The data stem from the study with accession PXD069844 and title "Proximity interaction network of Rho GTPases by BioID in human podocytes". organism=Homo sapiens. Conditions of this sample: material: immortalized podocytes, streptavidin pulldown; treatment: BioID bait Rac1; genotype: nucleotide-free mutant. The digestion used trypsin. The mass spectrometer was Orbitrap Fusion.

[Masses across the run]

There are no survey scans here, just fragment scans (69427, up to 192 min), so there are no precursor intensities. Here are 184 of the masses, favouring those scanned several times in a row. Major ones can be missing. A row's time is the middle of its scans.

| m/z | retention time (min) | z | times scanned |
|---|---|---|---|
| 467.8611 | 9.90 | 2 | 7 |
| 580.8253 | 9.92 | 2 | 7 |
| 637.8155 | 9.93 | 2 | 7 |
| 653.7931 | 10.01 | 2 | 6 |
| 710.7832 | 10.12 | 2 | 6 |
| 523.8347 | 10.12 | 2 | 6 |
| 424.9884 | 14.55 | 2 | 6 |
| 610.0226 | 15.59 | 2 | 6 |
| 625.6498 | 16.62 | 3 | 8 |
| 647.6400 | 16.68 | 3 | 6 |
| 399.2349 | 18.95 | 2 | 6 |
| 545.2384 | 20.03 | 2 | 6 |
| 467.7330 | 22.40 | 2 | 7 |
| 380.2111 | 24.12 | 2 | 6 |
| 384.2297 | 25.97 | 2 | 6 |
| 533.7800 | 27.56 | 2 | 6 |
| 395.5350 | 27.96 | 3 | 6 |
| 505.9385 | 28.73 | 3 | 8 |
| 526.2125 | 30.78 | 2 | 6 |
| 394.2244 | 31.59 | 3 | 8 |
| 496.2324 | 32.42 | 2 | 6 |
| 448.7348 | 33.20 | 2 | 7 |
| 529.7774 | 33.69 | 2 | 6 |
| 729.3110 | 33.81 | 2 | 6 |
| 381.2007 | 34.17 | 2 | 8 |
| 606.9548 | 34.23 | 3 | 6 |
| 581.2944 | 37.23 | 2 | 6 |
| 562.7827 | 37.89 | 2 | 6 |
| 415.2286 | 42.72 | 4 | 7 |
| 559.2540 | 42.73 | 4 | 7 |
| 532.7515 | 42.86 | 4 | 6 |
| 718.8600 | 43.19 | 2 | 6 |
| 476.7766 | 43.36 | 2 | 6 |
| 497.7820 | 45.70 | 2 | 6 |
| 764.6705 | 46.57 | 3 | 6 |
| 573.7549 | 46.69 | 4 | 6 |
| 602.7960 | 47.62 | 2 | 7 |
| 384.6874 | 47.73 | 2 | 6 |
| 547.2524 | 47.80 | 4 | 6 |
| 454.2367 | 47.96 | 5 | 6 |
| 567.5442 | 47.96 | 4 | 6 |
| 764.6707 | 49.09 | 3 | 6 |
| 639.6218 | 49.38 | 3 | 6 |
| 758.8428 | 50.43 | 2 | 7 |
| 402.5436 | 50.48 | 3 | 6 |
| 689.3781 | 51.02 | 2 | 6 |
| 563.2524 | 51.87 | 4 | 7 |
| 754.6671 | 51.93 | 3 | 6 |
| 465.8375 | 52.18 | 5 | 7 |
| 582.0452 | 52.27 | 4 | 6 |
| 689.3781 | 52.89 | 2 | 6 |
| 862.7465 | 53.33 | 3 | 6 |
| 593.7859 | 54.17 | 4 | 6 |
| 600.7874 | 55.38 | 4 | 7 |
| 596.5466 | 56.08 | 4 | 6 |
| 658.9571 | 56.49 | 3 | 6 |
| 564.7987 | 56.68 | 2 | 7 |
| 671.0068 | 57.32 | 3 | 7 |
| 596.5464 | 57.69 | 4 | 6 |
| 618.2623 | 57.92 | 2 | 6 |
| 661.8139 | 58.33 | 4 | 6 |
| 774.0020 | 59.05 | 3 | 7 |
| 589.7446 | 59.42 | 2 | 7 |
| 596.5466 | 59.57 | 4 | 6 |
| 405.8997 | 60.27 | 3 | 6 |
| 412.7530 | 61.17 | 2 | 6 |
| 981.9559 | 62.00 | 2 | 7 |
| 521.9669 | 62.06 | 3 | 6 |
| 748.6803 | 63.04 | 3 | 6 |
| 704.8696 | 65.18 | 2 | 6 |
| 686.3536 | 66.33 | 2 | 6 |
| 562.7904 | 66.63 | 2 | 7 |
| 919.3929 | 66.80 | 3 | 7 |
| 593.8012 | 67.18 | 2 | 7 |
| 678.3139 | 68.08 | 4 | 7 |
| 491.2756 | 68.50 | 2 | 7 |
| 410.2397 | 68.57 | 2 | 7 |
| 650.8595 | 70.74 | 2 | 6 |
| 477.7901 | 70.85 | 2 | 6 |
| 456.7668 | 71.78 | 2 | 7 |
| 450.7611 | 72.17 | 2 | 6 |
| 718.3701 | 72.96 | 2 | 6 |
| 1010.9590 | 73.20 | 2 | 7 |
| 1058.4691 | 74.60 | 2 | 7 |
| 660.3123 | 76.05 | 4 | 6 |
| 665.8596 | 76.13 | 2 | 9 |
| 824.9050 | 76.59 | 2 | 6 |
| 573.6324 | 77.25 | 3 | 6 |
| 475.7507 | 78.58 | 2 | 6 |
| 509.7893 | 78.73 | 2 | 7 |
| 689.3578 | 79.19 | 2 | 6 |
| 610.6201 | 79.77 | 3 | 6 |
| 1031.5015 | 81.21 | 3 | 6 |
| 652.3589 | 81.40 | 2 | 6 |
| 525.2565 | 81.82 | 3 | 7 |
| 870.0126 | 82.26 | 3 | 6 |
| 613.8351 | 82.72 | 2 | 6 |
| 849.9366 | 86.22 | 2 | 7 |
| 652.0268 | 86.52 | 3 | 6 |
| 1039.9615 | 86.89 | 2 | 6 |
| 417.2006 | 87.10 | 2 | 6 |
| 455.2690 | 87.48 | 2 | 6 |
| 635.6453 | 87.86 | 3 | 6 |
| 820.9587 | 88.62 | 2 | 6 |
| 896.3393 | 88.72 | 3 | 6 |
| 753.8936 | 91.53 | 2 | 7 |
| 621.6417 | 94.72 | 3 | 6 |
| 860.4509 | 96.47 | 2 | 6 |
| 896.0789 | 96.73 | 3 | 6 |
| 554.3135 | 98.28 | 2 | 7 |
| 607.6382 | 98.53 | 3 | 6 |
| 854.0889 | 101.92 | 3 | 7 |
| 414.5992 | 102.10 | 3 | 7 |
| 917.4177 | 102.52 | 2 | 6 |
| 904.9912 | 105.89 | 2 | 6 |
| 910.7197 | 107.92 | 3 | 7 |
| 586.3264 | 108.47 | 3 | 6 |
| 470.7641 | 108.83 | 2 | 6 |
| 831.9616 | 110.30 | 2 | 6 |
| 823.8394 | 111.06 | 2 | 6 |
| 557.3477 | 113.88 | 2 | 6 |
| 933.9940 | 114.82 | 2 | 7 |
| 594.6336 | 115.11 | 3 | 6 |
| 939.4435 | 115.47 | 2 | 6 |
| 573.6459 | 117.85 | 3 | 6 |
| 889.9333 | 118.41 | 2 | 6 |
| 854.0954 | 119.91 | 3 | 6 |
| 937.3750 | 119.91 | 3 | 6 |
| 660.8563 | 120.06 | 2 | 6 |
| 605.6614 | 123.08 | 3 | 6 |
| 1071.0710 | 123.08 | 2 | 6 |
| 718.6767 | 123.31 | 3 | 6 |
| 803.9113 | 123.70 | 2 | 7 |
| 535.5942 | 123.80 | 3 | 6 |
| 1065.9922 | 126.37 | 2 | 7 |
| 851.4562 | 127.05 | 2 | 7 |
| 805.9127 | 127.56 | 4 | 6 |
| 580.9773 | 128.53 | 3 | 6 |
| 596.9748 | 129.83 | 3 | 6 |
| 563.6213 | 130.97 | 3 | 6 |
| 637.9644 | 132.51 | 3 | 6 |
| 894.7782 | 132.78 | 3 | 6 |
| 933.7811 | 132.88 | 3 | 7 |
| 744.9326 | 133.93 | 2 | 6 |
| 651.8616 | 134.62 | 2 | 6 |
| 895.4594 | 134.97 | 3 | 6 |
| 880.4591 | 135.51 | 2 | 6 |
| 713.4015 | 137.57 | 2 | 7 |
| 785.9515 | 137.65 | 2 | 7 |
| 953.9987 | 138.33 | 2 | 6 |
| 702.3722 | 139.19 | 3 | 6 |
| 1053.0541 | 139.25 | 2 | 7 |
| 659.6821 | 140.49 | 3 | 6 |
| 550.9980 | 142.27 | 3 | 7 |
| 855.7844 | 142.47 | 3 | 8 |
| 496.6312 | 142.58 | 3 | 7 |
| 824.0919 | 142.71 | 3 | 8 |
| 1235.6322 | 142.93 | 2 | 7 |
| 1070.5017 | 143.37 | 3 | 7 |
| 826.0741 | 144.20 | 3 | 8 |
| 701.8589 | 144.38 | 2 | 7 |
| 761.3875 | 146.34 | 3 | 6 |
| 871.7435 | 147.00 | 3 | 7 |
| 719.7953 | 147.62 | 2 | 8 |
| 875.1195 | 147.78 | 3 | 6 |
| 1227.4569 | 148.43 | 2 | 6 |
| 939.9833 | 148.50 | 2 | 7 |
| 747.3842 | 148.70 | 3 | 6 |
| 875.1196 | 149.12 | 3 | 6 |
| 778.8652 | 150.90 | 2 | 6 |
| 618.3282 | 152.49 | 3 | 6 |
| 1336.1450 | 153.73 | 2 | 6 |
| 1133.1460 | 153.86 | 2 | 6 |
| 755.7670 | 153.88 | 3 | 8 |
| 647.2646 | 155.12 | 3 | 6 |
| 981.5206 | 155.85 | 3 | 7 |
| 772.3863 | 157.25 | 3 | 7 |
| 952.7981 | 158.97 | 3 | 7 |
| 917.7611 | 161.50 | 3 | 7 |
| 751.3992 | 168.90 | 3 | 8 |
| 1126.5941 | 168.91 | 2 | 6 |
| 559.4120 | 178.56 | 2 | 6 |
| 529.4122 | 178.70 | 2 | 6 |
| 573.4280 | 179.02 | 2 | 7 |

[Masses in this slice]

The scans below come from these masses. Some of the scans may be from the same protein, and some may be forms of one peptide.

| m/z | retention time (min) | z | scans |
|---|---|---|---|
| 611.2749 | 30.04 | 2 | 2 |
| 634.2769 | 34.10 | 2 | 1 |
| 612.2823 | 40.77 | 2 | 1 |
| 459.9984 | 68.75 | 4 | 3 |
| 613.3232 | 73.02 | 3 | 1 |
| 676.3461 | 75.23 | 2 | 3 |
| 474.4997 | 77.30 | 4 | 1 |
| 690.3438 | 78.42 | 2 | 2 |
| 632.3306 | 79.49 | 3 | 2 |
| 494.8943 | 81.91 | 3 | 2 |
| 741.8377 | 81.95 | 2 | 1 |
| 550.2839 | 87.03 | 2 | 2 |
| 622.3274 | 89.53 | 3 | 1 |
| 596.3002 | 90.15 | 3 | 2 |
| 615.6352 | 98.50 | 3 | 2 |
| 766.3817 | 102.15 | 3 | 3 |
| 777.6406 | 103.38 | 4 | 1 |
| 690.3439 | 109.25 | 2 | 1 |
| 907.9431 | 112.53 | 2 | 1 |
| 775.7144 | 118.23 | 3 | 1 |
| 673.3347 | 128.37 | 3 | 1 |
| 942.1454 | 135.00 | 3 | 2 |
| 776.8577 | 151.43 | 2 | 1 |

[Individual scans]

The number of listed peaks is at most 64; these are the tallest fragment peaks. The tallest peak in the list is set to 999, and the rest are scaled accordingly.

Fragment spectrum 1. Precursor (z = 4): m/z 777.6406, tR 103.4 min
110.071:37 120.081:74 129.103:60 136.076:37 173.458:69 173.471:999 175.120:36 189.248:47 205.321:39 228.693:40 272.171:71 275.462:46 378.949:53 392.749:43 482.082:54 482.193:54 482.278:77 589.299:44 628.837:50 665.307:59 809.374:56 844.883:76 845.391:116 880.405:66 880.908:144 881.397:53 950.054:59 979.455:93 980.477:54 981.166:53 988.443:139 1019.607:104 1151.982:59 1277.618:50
Putative peptide: APVIRPGGTLGLSEAADSDAHLFQDSTEPR
Match probability: 90%
Could also be: none close
Source protein: 182 kDa tankyrase-1-binding protein (TNKS1BP1, Q9C0C2)
What each peak is: y(1) (175.120) | y(2) (272.171) | y(5) (589.299) | y(8) (979.455) | y(14)²⁺ (809.374) | y(15)²⁺ (844.883) | y(16)²⁺ (880.405) | y(18)²⁺ (988.443) | b(11) (1019.607) | Imm-H (110.071) | Imm-F (120.081) | y(15)²⁺ M+1 (845.391)

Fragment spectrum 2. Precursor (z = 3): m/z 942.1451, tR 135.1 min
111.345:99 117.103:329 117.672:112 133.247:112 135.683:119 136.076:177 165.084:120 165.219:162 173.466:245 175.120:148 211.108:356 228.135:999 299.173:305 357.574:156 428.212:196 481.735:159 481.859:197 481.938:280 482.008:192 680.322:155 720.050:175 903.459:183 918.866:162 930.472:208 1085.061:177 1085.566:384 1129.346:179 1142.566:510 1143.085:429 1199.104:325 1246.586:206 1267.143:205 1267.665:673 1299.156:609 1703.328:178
Putative peptide: unidentified

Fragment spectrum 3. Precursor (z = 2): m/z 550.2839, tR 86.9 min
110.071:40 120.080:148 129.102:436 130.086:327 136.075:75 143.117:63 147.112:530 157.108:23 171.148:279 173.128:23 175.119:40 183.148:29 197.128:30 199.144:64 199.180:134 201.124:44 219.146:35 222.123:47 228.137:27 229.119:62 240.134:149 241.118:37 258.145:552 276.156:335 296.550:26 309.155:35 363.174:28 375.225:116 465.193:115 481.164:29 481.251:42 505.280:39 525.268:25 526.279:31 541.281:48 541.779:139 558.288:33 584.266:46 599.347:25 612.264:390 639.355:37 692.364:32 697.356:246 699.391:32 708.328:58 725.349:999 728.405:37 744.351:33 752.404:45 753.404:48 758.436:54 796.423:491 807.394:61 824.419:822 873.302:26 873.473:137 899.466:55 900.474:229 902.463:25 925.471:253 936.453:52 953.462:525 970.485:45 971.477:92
Putative peptide: RFC(+58.01)FLVEK
Match probability: 99%
Could also be: none close
Source protein: BAR/IMD domain-containing adapter protein 2 (BAIAP2, Q9UQB8)
What each peak is: y(1) (147.112) | y(2) (276.156) | y(3) (375.225) | b(3) (465.193) | b(4) (612.264) | b(5) (725.349) | b(5)²⁺ (363.174) | b(6) (824.419) | b(7) (953.462) | y(1)-H2O (129.102) | y(1)-NH3 (130.086) | y(2)-H2O (258.145) | b(5)-NH3 (708.328) | b(6)-NH3 (807.394) | a(4) (584.266) | a(5) (697.356) | a(6) (796.423) | parent-H2O²⁺ (541.281) | parent-NH3²⁺ (541.779) | int VE-CO (201.124) | int VE (229.119) | Imm-F (120.080)

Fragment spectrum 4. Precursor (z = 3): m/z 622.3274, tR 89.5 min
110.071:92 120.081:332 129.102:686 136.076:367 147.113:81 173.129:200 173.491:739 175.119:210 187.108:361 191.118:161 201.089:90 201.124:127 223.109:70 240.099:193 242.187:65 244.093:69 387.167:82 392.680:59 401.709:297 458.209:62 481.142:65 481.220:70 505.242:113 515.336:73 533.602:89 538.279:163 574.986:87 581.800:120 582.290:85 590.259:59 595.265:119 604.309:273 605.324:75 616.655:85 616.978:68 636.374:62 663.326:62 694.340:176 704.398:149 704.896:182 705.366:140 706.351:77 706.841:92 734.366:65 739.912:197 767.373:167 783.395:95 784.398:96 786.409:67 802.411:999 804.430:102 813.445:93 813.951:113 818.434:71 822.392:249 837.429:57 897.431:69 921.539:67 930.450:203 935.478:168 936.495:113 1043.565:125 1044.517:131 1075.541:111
Putative peptide: (+27.99)-NPFAHVQLKPTVTNDR
Match probability: 85%
Could also be: none close
Source protein: BAR/IMD domain-containing adapter protein 2 (BAIAP2, Q9UQB8)
What each peak is: y(1) (175.119) | y(4) (505.242) | y(5) (604.309) | y(6) (705.366) | y(7) (802.411) | y(7)²⁺ (401.709) | y(12)²⁺ (704.398) | y(13)²⁺ (739.912) | y(14)²⁺ (813.445) | y(15)³⁺ (574.986) | b(2) (240.099) | b(3) (387.167) | b(4) (458.209) | b(5) (595.265) | b(6) (694.340) | b(7) (822.392) | b(8) (935.478) | y(7)-H2O (784.398) | y(14)-H2O²⁺ (804.430) | b(15)-NH3²⁺ (837.429) | parent-NH3³⁺ (616.655) | int TV-CO (173.129) | int TV (201.124) | int LK (242.187) | Imm-H (110.071) | Imm-F (120.081) | y(12)²⁺ M+1 (704.896) | y(14)²⁺ M+1 (813.951)

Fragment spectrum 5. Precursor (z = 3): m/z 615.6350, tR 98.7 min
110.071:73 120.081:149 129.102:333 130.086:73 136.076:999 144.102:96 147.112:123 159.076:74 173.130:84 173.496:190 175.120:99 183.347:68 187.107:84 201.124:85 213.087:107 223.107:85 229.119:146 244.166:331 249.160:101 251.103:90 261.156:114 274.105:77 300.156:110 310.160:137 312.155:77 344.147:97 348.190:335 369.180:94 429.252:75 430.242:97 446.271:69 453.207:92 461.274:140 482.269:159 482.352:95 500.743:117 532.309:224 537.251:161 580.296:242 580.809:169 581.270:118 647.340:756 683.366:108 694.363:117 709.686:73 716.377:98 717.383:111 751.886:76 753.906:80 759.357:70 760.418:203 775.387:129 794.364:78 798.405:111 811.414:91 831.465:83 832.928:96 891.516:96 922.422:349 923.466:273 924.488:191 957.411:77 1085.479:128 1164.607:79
Putative peptide: YSDK(+58.01)ELQYIDAISNK
Match probability: 70%
Could also be: none close
Source protein: BAR/IMD domain-containing adapter protein 2 (BAIAP2, Q9UQB8), if the peptide is right
What each peak is: y(1) (147.112) | y(2) (261.156) | y(3) (348.190) | y(4) (461.274) | y(5) (532.309) | y(6) (647.340) | y(7) (760.418) | y(8) (923.466) | y(10) (1164.607) | b(2) (251.103) | b(6) (794.364) | b(7) (922.422) | b(8) (1085.479) | y(1)-H2O (129.102) | y(1)-NH3 (130.086) | b(7)-NH3²⁺ (453.207) | a(2) (223.107) | int IS-CO (173.130) | int IS (201.124) | int ID (229.119) | int IDA (300.156) | Imm-Y (136.076)

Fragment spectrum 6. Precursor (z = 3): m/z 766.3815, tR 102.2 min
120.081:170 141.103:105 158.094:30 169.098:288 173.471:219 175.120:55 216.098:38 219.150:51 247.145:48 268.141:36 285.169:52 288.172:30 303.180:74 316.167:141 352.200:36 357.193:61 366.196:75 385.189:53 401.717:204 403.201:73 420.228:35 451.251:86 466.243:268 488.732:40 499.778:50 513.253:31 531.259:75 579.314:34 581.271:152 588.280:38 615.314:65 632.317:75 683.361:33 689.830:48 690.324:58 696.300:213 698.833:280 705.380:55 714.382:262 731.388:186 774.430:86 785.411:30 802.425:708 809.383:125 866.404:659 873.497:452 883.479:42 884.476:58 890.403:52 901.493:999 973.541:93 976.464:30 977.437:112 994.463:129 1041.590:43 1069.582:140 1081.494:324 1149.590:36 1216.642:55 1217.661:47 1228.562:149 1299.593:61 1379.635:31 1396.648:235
Putative peptide: QRPYSVAVPAFSQGLDDYGAR
Match probability: 99%
Could also be: none close
Source protein: BAR/IMD domain-containing adapter protein 2 (BAIAP2, Q9UQB8)
What each peak is: y(1) (175.120) | y(3) (303.180) | y(4) (466.243) | y(5) (581.271) | y(6) (696.300) | y(7) (809.383) | y(8) (866.404) | y(9) (994.463) | y(10) (1081.494) | y(11) (1228.562) | y(12) (1299.593) | y(13) (1396.648) | y(13)²⁺ (698.833) | b(2) (285.169) | b(5) (632.317) | b(6) (731.388) | b(6)²⁺ (366.196) | b(7) (802.425) | b(7)²⁺ (401.717) | b(8) (901.493) | b(8)²⁺ (451.251) | b(9)²⁺ (499.778) | b(10) (1069.582) | b(11) (1216.642) | y(1)-NH3 (158.094) | y(9)-H2O (976.464) | y(9)-NH3 (977.437) | y(9)-H2O²⁺ (488.732) | y(13)-NH3 (1379.635) | y(13)-H2O²⁺ (689.830) | y(13)-NH3²⁺ (690.324) | b(2)-NH3 (268.141) | b(6)-H2O²⁺ (357.193) | b(8)-H2O (883.479) | b(8)-NH3 (884.476) | a(7) (774.430) | a(8) (873.497) | a(10) (1041.590) | int PA-CO (141.103) | int PA (169.098) | int SQ (216.098) | int PAF (316.167) | int PAFS (403.201) | int PAFSQ (531.259) | int PAFSQG (588.280) | Imm-F (120.081)

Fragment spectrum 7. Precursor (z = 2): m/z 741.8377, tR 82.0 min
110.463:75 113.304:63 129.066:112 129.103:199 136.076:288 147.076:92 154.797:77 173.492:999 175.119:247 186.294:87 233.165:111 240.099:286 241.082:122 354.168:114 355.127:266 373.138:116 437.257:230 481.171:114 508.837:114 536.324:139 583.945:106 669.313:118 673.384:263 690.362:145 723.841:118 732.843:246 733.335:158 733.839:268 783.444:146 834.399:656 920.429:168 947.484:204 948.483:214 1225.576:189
Putative peptide: EQDYLC(+58.01)HVYVR
Match probability: 99%
Could also be: none close
Source protein: Synaptobrevin homolog YKT6 (YKT6, O15498)
What each peak is: y(1) (175.119) | y(3) (437.257) | y(4) (536.324) | y(5) (673.384) | y(6) (834.399) | y(7) (947.484) | y(9) (1225.576) | b(3) (373.138) | b(2)-H2O (240.099) | b(2)-NH3 (241.082) | b(3)-H2O (355.127) | parent-H2O²⁺ (732.843) | parent-NH3²⁺ (733.335) | Imm-Y (136.076) | parent-NH3²⁺ M+1 (733.839) | y(7) M+1 (948.483)

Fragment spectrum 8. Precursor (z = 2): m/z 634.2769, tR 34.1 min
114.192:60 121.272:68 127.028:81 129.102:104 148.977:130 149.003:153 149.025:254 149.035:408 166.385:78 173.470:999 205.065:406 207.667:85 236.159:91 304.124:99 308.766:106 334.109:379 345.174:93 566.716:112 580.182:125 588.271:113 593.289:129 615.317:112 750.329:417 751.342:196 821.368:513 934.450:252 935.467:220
Putative peptide: M(+15.99)GELASES(+27.99)QGSK
Match probability: 15%
Could also be: M(+15.99)GELASESQGS(+27.99)K [15%]; M(+15.99)GELAS(+27.99)ESQGSK [10%]
Source protein: BAR/IMD domain-containing adapter protein 2 (BAIAP2, Q9UQB8), if the peptide is right
What each peak is (best match): y(7) (750.329) | y(8) (821.368) | y(9) (934.450) | b(2) (205.065) | b(3) (334.109) | y(1)-H2O (129.102)

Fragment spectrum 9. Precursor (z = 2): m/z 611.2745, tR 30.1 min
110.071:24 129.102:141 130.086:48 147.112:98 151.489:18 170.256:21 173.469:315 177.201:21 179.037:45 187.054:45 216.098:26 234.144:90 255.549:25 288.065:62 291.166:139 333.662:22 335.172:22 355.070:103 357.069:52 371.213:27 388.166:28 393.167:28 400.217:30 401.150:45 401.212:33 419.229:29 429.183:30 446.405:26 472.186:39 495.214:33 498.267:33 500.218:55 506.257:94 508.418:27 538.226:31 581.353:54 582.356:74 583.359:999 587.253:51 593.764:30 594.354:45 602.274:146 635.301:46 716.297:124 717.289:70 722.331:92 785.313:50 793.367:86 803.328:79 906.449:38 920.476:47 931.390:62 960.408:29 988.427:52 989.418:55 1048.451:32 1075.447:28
Putative peptide: M(+15.99)GE(-18.01)LASESQGSK
Match probability: 75%
Could also be: none close
Source protein: BAR/IMD domain-containing adapter protein 2 (BAIAP2, Q9UQB8), if the peptide is right
What each peak is: y(1) (147.112) | y(2) (234.144) | y(3) (291.166) | y(4) (419.229) | y(5) (506.257) | y(6) (635.301) | y(7) (722.331) | y(8) (793.367) | y(9) (906.449) | b(4) (429.183) | b(5) (500.218) | b(6) (587.253) | b(7) (716.297) | b(8) (803.328) | b(9) (931.390) | b(11) (1075.447) | y(1)-H2O (129.102) | y(1)-NH3 (130.086) | y(4)-H2O (401.212) | b(2)-H2O (187.054) | b(8)-H2O (785.313) | parent-H2O²⁺ (602.274)

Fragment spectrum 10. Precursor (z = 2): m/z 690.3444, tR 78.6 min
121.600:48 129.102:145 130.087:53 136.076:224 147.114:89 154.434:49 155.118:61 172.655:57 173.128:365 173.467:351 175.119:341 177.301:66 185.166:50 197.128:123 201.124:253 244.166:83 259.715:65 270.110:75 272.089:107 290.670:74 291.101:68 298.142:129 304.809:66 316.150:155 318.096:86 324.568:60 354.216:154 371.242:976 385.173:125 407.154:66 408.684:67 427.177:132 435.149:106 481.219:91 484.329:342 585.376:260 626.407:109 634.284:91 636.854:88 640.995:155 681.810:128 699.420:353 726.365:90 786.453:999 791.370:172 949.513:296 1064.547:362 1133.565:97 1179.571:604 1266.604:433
Putative peptide: LSDS(+27.99)YSNTLPVR
Match probability: 90%
Could also be: none close
Source protein: BAR/IMD domain-containing adapter protein 2 (BAIAP2, Q9UQB8)
What each peak is: y(1) (175.119) | y(3) (371.242) | y(4) (484.329) | y(5) (585.376) | y(6) (699.420) | y(7) (786.453) | y(8) (949.513) | y(9) (1064.547) | y(10) (1179.571) | y(11) (1266.604) | b(2) (201.124) | b(3) (316.150) | y(3)-NH3 (354.216) | b(3)-H2O (298.142) | a(2) (173.128) | int PV (197.128) | int SDS(+27.99) (318.096) | Imm-Y (136.076)

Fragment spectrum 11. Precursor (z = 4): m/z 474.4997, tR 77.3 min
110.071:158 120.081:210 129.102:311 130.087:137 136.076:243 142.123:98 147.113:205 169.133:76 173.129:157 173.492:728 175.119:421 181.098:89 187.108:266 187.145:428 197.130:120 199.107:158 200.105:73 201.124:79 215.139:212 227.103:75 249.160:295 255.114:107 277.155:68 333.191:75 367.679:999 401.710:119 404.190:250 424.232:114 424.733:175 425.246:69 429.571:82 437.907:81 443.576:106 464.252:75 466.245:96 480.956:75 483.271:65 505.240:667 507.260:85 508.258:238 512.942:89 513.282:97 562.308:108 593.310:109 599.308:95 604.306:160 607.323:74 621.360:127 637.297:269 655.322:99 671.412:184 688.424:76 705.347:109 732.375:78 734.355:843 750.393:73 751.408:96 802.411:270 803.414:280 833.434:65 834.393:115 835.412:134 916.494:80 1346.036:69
Relative to scan 4, the neutral mass is about 30.01 Da heavier. Recurring here: scan 4's y(1), y(4), y(5), y(7) and y(7)²⁺.
Putative peptide: NPFAHVQLK(+58.01)PTVTNDR
Match probability: 60%
Could also be: none close
Source protein: BAR/IMD domain-containing adapter protein 2 (BAIAP2, Q9UQB8), if the peptide is right
What each peak is: y(1) (175.119) | y(3) (404.190) | y(4) (505.240) | y(5) (604.306) | y(6) (705.347) | y(7) (802.411) | y(7)²⁺ (401.710) | y(11)³⁺ (443.576) | y(13)³⁺ (512.942) | b(12)³⁺ (464.252) | b(14)²⁺ (803.414) | y(14)-H2O²⁺ (833.434) | Imm-H (110.071) | Imm-F (120.081)

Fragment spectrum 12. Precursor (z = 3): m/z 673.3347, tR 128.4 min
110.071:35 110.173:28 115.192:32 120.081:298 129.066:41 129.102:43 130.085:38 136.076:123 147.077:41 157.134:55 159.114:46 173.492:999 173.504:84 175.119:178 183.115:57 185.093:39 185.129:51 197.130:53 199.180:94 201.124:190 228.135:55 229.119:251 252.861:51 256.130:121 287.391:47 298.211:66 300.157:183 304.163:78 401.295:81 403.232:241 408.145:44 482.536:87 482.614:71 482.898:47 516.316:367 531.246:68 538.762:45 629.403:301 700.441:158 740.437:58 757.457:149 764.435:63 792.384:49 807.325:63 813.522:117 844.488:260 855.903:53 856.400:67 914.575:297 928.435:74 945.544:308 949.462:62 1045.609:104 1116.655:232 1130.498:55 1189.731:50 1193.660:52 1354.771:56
Putative peptide: SSVQEFM(+15.99)TFTSQLIVER
Match probability: 99%
Could also be: none close
Source protein: Synaptobrevin homolog YKT6 (YKT6, O15498)
What each peak is: y(1) (175.119) | y(2) (304.163) | y(3) (403.232) | y(4) (516.316) | y(5) (629.403) | y(6) (757.457) | y(7) (844.488) | y(8) (945.544) | y(10) (1193.660) | b(5) (531.246) | y(6)-NH3 (740.437) | b(3)-H2O (256.130) | b(7)-H2O (807.325) | a(2) (147.077) | Imm-F (120.081)

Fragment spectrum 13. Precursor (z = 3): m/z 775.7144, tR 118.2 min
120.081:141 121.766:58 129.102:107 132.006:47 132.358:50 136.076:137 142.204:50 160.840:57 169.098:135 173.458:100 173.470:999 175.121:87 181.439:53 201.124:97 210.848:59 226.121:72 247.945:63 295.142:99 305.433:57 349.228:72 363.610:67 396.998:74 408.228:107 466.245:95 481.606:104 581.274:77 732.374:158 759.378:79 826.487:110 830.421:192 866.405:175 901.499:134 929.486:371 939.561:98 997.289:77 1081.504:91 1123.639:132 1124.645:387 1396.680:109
Putative peptide: (+27.99)-QRPYSVAVPAFSQGLDDYGAR
Match probability: 30%
Could also be: none close
Source protein: BAR/IMD domain-containing adapter protein 2 (BAIAP2, Q9UQB8), if the peptide is right
What each peak is: y(1) (175.121) | y(4) (466.245) | y(5) (581.274) | y(8) (866.405) | y(10) (1081.504) | y(13) (1396.680) | b(6) (759.378) | b(7) (830.421) | b(8) (929.486) | a(8) (901.499) | Imm-F (120.081) | Imm-Y (136.076)

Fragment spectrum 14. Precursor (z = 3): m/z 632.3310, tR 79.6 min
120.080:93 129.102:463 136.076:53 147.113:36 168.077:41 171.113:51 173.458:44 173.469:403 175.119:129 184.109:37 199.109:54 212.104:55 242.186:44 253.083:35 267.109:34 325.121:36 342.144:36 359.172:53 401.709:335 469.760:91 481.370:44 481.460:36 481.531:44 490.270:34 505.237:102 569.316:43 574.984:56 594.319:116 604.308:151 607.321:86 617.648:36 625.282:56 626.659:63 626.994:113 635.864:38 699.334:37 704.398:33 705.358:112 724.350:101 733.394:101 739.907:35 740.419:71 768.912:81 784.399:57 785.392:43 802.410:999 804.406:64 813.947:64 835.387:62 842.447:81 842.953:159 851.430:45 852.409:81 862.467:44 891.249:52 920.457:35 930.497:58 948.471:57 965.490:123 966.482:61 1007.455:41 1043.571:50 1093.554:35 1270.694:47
Putative peptide: no confident match

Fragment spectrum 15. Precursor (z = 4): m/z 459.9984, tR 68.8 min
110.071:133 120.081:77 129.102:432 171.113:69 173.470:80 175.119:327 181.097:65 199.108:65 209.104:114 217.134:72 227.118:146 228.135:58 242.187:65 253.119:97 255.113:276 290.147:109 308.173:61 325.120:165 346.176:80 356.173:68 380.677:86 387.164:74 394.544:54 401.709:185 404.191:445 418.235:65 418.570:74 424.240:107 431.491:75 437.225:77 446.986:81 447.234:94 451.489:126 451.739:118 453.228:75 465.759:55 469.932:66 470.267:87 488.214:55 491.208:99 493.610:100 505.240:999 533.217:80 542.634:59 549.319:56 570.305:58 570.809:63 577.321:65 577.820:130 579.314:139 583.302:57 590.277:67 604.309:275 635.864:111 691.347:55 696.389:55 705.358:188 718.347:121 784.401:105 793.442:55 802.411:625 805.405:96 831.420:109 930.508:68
Relative to scan 4, the neutral mass is about 28.00 Da lighter. The peaks in common include scan 4's y(1), y(4), y(5), y(6), y(7) and y(7)²⁺.
Putative peptide: NPFAHVQLKPTVTNDR
Match probability: 99%
Could also be: none close
Source protein: BAR/IMD domain-containing adapter protein 2 (BAIAP2, Q9UQB8)
What each peak is: y(1) (175.119) | y(2) (290.147) | y(3) (404.191) | y(4) (505.240) | y(5) (604.309) | y(6) (705.358) | y(7) (802.411) | y(7)²⁺ (401.709) | y(8) (930.508) | y(8)²⁺ (465.759) | y(11)²⁺ (635.864) | y(11)³⁺ (424.240) | y(12)³⁺ (469.932) | y(13)³⁺ (493.610) | y(14)³⁺ (542.634) | y(15)⁴⁺ (431.491) | y(3)-NH3 (387.164) | y(4)-NH3 (488.214) | y(7)-H2O (784.401) | y(10)-H2O²⁺ (577.321) | y(10)-NH3²⁺ (577.820) | int PT-CO (171.113) | int PT-H2O (181.097) | int PT (199.108) | int AH (209.104) | int VQ (228.135) | int LK (242.187) | int AHV (308.173) | int FAH (356.173) | int PFAH (453.228) | Imm-H (110.071) | Imm-F (120.081) | y(12)³⁺ M+1 (470.267)

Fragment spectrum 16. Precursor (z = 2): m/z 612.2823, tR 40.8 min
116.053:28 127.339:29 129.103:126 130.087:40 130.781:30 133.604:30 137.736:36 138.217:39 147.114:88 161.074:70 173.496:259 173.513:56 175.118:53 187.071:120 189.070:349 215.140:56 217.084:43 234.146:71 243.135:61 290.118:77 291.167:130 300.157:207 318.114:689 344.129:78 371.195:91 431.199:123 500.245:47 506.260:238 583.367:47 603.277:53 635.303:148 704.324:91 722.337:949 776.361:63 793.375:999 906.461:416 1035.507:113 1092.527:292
Putative peptide: MGELASESQGSK
Match probability: 99%
Could also be: none close
Source protein: BAR/IMD domain-containing adapter protein 2 (BAIAP2, Q9UQB8)
What each peak is: y(1) (147.114) | y(2) (234.146) | y(3) (291.167) | y(5) (506.260) | y(6) (635.303) | y(7) (722.337) | y(8) (793.375) | y(9) (906.461) | y(10) (1035.507) | y(11) (1092.527) | b(2) (189.070) | b(3) (318.114) | b(4) (431.199) | y(1)-H2O (129.103) | y(1)-NH3 (130.087) | y(7)-H2O (704.324) | a(2) (161.074) | a(3) (290.118) | parent-H2O²⁺ (603.277) | int GE (187.071) | int EL-CO (215.140) | int SE (217.084) | int EL (243.135) | int GEL (300.157) | int GELA (371.195)

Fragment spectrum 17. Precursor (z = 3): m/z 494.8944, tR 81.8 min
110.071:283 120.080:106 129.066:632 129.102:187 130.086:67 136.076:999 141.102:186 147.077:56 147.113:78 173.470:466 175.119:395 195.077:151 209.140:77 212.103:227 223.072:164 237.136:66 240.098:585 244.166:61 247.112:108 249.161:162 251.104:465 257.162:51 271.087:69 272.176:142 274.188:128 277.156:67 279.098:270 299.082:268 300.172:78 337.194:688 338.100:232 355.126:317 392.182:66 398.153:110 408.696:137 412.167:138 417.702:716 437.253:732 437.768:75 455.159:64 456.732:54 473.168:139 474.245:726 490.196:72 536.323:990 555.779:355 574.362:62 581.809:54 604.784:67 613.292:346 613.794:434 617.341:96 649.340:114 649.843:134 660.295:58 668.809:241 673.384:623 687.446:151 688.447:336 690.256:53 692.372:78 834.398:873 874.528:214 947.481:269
The same neutral mass as scan 7, in a different charge state and at about the same time. Recurring here: that scan's y(1), y(3), y(4), y(5), y(6) and y(7).
Putative peptide: EQDYLC(+58.01)HVYVR
Match probability: 99%
Could also be: none close
Source protein: Synaptobrevin homolog YKT6 (YKT6, O15498)
What each peak is: y(1) (175.119) | y(2) (274.188) | y(3) (437.253) | y(4) (536.323) | y(5) (673.384) | y(5)²⁺ (337.194) | y(6) (834.398) | y(6)²⁺ (417.702) | y(7) (947.481) | y(7)²⁺ (474.245) | y(8)²⁺ (555.779) | y(9)²⁺ (613.292) | y(2)-NH3 (257.162) | y(10)-NH3²⁺ (668.809) | b(2)-H2O (240.098) | b(3)-H2O (355.126) | int HV-CO (209.140) | int HV (237.136) | int YL-CO (249.161) | int DY-CO (251.104) | int C(+58.01)H-CO (271.087) | int YL (277.156) | int DY (279.098) | int C(+58.01)H (299.082) | int DYL (392.182) | int C(+58.01)HV (398.153) | int LC(+58.01)H (412.167) | Imm-H (110.071) | Imm-Y (136.076) | y(9)²⁺ M+1 (613.794)

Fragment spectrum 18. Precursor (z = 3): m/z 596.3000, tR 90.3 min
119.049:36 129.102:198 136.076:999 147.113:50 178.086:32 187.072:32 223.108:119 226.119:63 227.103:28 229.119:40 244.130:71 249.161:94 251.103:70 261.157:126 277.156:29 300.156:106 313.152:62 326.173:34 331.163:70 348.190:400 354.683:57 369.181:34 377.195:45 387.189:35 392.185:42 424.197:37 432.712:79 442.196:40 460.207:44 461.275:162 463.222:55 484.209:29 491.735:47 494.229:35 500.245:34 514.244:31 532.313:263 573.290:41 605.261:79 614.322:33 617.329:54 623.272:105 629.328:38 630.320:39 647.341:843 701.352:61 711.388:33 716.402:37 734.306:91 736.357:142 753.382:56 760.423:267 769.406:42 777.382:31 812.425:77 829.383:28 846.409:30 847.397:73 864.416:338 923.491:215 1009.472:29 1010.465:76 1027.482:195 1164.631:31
Putative peptide: YSDKELQYIDAISNK
Match probability: 99%
Could also be: none close
Source protein: BAR/IMD domain-containing adapter protein 2 (BAIAP2, Q9UQB8)
What each peak is: y(1) (147.113) | y(2) (261.157) | y(3) (348.190) | y(4) (461.275) | y(5) (532.313) | y(6) (647.341) | y(7) (760.423) | y(8) (923.491) | y(10) (1164.631) | y(12)²⁺ (711.388) | y(14)²⁺ (812.425) | b(2) (251.103) | b(4) (494.229) | b(5) (623.272) | b(6) (736.357) | b(7) (864.416) | b(7)²⁺ (432.712) | b(8) (1027.482) | b(8)²⁺ (514.244) | y(1)-H2O (129.102) | y(2)-NH3 (244.130) | y(3)-NH3 (331.163) | y(6)-H2O (629.328) | y(6)-NH3 (630.320) | b(5)-H2O (605.261) | b(7)-H2O (846.409) | b(7)-NH3 (847.397) | b(7)-NH3²⁺ (424.197) | b(8)-H2O (1009.472) | a(2) (223.108) | int DA (187.072) | int ID (229.119) | int YI-CO (249.161) | int YI (277.156) | int IDA (300.156) | int DAIS (387.189) | int YID (392.185) | int SDKE (460.207) | int YIDA (463.222) | Imm-Y (136.076)

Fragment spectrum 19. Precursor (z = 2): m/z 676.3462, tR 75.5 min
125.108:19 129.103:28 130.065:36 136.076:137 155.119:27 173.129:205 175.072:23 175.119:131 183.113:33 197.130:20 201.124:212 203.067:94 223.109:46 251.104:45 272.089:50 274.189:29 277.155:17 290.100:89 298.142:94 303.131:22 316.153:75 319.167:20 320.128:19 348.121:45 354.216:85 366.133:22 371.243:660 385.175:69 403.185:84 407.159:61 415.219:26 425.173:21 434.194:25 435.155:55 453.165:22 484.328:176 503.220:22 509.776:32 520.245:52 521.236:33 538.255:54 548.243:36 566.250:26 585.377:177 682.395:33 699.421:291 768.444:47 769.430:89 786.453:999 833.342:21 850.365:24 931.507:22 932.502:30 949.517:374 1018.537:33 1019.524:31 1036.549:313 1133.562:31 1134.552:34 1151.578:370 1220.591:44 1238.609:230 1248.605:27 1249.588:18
Compared with scan 10, this peptide measures about 28.00 Da lighter. Recurring here: that scan's b(3), y(1), y(3), y(4), y(5), y(6), y(7) and y(8). Moved by the same mass: that scan's y(9) to 1036.549, y(10) to 1151.578, y(11) to 1238.609.
Putative peptide: LSDSYSNTLPVR
Match probability: 99%
Could also be: none close
Source protein: BAR/IMD domain-containing adapter protein 2 (BAIAP2, Q9UQB8)
What each peak is: y(1) (175.119) | y(2) (274.189) | y(3) (371.243) | y(4) (484.328) | y(5) (585.377) | y(6) (699.421) | y(7) (786.453) | y(8) (949.517) | y(9) (1036.549) | y(10) (1151.578) | y(11) (1238.609) | b(2) (201.124) | b(3) (316.153) | b(4) (403.185) | b(5) (566.250) | y(3)-NH3 (354.216) | y(6)-NH3 (682.395) | y(7)-H2O (768.444) | y(7)-NH3 (769.430) | y(8)-H2O (931.507) | y(9)-H2O (1018.537) | y(9)-NH3 (1019.524) | y(9)-H2O²⁺ (509.776) | y(10)-H2O (1133.562) | y(10)-NH3 (1134.552) | y(11)-H2O (1220.591) | b(2)-H2O (183.113) | b(3)-H2O (298.142) | b(4)-H2O (385.175) | b(5)-H2O (548.243) | b(8)-H2O (850.365) | a(2) (173.129) | a(5) (538.255) | int SD-CO (175.072) | int PV (197.130) | int SD (203.067) | int SY-CO (223.109) | int SY (251.104) | int SDS-H2O (272.089) | int SDS (290.100) | int SNT (303.131) | int DSY-H2O (348.121) | int DSY (366.133) | int SDSY (453.165) | Imm-Y (136.076)

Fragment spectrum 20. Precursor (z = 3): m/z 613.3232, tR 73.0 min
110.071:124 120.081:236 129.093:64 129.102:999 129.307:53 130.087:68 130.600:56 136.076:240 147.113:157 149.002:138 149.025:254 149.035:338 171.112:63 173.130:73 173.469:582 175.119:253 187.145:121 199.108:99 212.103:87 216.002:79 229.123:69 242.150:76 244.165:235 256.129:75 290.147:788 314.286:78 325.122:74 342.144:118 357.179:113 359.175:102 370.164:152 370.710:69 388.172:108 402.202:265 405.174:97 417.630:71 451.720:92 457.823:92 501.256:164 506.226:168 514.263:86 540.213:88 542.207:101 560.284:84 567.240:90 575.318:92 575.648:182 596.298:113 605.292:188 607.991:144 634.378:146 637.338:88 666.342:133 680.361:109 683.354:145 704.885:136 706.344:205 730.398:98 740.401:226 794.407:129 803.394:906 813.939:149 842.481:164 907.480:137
Compared with scan 15, this peptide measures about 0.98 Da heavier. Shared peaks include scan 15's y(1) and y(2). Moved by the same mass: that scan's y(3) to 405.174, y(4) to 506.226, y(5) to 605.292, y(6) to 706.344, y(7) to 803.394.
Putative peptide: NPFAHVQLKPTVTN(+0.98)DR
Match probability: 99%
Could also be: none close
Source protein: BAR/IMD domain-containing adapter protein 2 (BAIAP2, Q9UQB8)
What each peak is: y(1) (175.119) | y(2) (290.147) | y(3) (405.174) | y(4) (506.226) | y(5) (605.292) | y(6) (706.344) | y(7) (803.394) | y(7)²⁺ (402.202) | y(12)²⁺ (704.885) | y(13)²⁺ (740.401) | y(14)²⁺ (813.939) | b(2) (212.103) | b(3) (359.175) | b(6) (666.342) | b(7) (794.407) | b(8) (907.480) | b(3)-NH3 (342.144) | int PT-CO (171.112) | int PT (199.108) | int QL (242.150) | Imm-H (110.071) | Imm-F (120.081)

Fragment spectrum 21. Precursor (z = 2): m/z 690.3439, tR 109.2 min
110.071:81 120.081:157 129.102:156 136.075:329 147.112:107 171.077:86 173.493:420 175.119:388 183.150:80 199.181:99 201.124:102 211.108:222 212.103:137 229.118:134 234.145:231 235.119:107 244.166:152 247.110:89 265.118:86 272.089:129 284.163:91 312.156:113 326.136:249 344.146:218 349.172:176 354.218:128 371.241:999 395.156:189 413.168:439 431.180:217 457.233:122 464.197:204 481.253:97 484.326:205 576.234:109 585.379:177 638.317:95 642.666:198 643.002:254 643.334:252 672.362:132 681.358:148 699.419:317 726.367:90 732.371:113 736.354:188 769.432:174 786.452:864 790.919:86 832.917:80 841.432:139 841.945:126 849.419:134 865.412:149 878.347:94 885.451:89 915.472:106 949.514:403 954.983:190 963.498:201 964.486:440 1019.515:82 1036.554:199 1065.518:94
Same precursor as scan 10, but 31 min later. A modification may sit on another residue here, which would move the fragments between the two sites. The peaks in common include scan 10's y(1), y(3), y(4), y(5), y(6), y(7) and y(8).
Putative peptide: (+27.99)-LSDSYSNTLPVR
Match probability: 90%
Could also be: none close
Source protein: BAR/IMD domain-containing adapter protein 2 (BAIAP2, Q9UQB8)
What each peak is: y(1) (175.119) | y(3) (371.241) | y(4) (484.326) | y(5) (585.379) | y(6) (699.419) | y(7) (786.452) | y(8) (949.514) | y(9) (1036.554) | b(2) (229.118) | b(3) (344.146) | b(4) (431.180) | y(3)-NH3 (354.218) | y(7)-NH3 (769.432) | y(9)-NH3 (1019.515) | b(2)-H2O (211.108) | b(3)-H2O (326.136) | b(4)-H2O (413.168) | b(5)-H2O (576.234) | b(8)-H2O (878.347) | a(2) (201.124) | Imm-Y (136.075)

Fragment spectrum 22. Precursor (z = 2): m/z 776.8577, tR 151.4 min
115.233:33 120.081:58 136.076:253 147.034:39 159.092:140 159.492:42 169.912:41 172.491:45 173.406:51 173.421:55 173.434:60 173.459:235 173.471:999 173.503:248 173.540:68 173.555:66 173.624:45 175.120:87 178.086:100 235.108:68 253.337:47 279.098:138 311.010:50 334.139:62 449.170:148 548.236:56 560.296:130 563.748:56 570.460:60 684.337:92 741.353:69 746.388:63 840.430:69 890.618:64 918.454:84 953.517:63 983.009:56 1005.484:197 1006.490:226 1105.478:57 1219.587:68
Putative peptide: (+27.99)-AAYDVSSFSFFQR
Match probability: 85%
Could also be: none close
Source protein: Synaptobrevin homolog YKT6 (YKT6, O15498)
What each peak is: y(1) (175.120) | y(7) (918.454) | y(8) (1005.484) | y(10) (1219.587) | b(3) (334.139) | b(4) (449.170) | b(5) (548.236) | Imm-F (120.081) | Imm-Y (136.076) | y(8) M+1 (1006.490)

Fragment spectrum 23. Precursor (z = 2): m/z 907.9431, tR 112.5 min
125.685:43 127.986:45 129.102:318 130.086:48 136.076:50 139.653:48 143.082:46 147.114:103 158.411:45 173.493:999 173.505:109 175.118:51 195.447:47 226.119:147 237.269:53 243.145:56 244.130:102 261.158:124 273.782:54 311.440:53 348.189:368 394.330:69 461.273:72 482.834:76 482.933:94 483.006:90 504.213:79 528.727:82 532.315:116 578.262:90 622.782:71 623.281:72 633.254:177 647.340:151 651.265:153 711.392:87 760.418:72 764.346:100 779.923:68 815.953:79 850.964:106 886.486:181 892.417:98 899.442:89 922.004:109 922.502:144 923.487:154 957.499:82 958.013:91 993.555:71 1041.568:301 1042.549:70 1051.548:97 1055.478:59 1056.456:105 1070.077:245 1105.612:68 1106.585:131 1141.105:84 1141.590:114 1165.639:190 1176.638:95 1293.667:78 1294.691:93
Compared with scan 18, this peptide measures about 27.99 Da heavier. Shared peaks include that scan's y(2), y(3), y(4), y(5), y(6), y(7), y(8) and y(12)²⁺. Moved by the same mass: that scan's b(5) to 651.265, b(6) to 764.346, b(7) to 892.417, b(8) to 1055.478.
Putative peptide: (+27.99)-YSDKELQYIDAISNK
Match probability: 85%
Could also be: YS(+27.99)DKELQYIDAISNK [5%]
Source protein: BAR/IMD domain-containing adapter protein 2 (BAIAP2, Q9UQB8)
What each peak is (best match): y(1) (147.114) | y(2) (261.158) | y(3) (348.189) | y(4) (461.273) | y(5) (532.315) | y(6) (647.340) | y(7) (760.418) | y(8) (923.487) | y(9) (1051.548) | y(11) (1293.667) | y(12)²⁺ (711.392) | b(5) (651.265) | b(6) (764.346) | b(7) (892.417) | b(8) (1055.478) | y(1)-H2O (129.102) | y(1)-NH3 (130.086) | y(2)-H2O (243.145) | y(2)-NH3 (244.130) | b(4)-H2O (504.213) | b(5)-H2O (633.254) | parent-NH3²⁺ (899.442) | Imm-Y (136.076)

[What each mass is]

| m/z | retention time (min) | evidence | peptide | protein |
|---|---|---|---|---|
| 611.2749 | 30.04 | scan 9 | M(+15.99)GE(-18.01)LASESQGSK (uncertain) | BAIAP2, if the peptide is right |
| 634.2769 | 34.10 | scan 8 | M(+15.99)GELASES(+27.99)QGSK (only a guess) | BAIAP2, if the peptide is right |
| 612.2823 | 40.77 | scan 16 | MGELASESQGSK | BAIAP2 |
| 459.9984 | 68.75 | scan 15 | NPFAHVQLKPTVTNDR | BAIAP2 |
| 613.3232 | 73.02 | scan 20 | NPFAHVQLKPTVTN(+0.98)DR | BAIAP2 |
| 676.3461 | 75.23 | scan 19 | LSDSYSNTLPVR | BAIAP2 |
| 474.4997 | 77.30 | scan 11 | NPFAHVQLK(+58.01)PTVTNDR (uncertain) | BAIAP2, if the peptide is right |
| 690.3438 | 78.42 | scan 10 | LSDS(+27.99)YSNTLPVR | BAIAP2 |
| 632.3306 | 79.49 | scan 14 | no label | - |
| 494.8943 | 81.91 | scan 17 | EQDYLC(+58.01)HVYVR | YKT6 |
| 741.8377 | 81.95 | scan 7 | EQDYLC(+58.01)HVYVR | YKT6 |
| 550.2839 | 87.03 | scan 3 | RFC(+58.01)FLVEK | BAIAP2 |
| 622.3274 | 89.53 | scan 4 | (+27.99)-NPFAHVQLKPTVTNDR | BAIAP2 |
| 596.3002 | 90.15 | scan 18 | YSDKELQYIDAISNK | BAIAP2 |
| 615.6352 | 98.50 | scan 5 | YSDK(+58.01)ELQYIDAISNK (uncertain) | BAIAP2, if the peptide is right |
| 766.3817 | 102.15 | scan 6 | QRPYSVAVPAFSQGLDDYGAR | BAIAP2 |
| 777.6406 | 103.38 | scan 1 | APVIRPGGTLGLSEAADSDAHLFQDSTEPR | TNKS1BP1 |
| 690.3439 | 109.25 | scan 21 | (+27.99)-LSDSYSNTLPVR | BAIAP2 |
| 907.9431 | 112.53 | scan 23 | (+27.99)-YSDKELQYIDAISNK (site uncertain) | BAIAP2 |
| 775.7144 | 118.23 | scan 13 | (+27.99)-QRPYSVAVPAFSQGLDDYGAR (only a guess) | BAIAP2, if the peptide is right |
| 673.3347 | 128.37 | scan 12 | SSVQEFM(+15.99)TFTSQLIVER | YKT6 |
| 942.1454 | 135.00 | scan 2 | no label | - |
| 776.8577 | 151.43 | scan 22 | (+27.99)-AAYDVSSFSFFQR | YKT6 |

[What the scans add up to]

- Scans 3, 4, 6, 10, 15, 16, 18, 19, 20, 21 and 23: 6 peptides of BAR/IMD domain-containing adapter protein 2 (BAIAP2, Q9UQB8). These scans cover residues 59-70, 157-171, 193-200, 333-344, 488-508 and 513-528 of its 552 residues. Scans 5, 8, 9, 11 and 13 may belong here too.
- Scans 7, 12, 17 and 22: 3 peptides of Synaptobrevin homolog YKT6 (YKT6, O15498). These scans cover residues 21-50 and 61-71 of its 198 residues.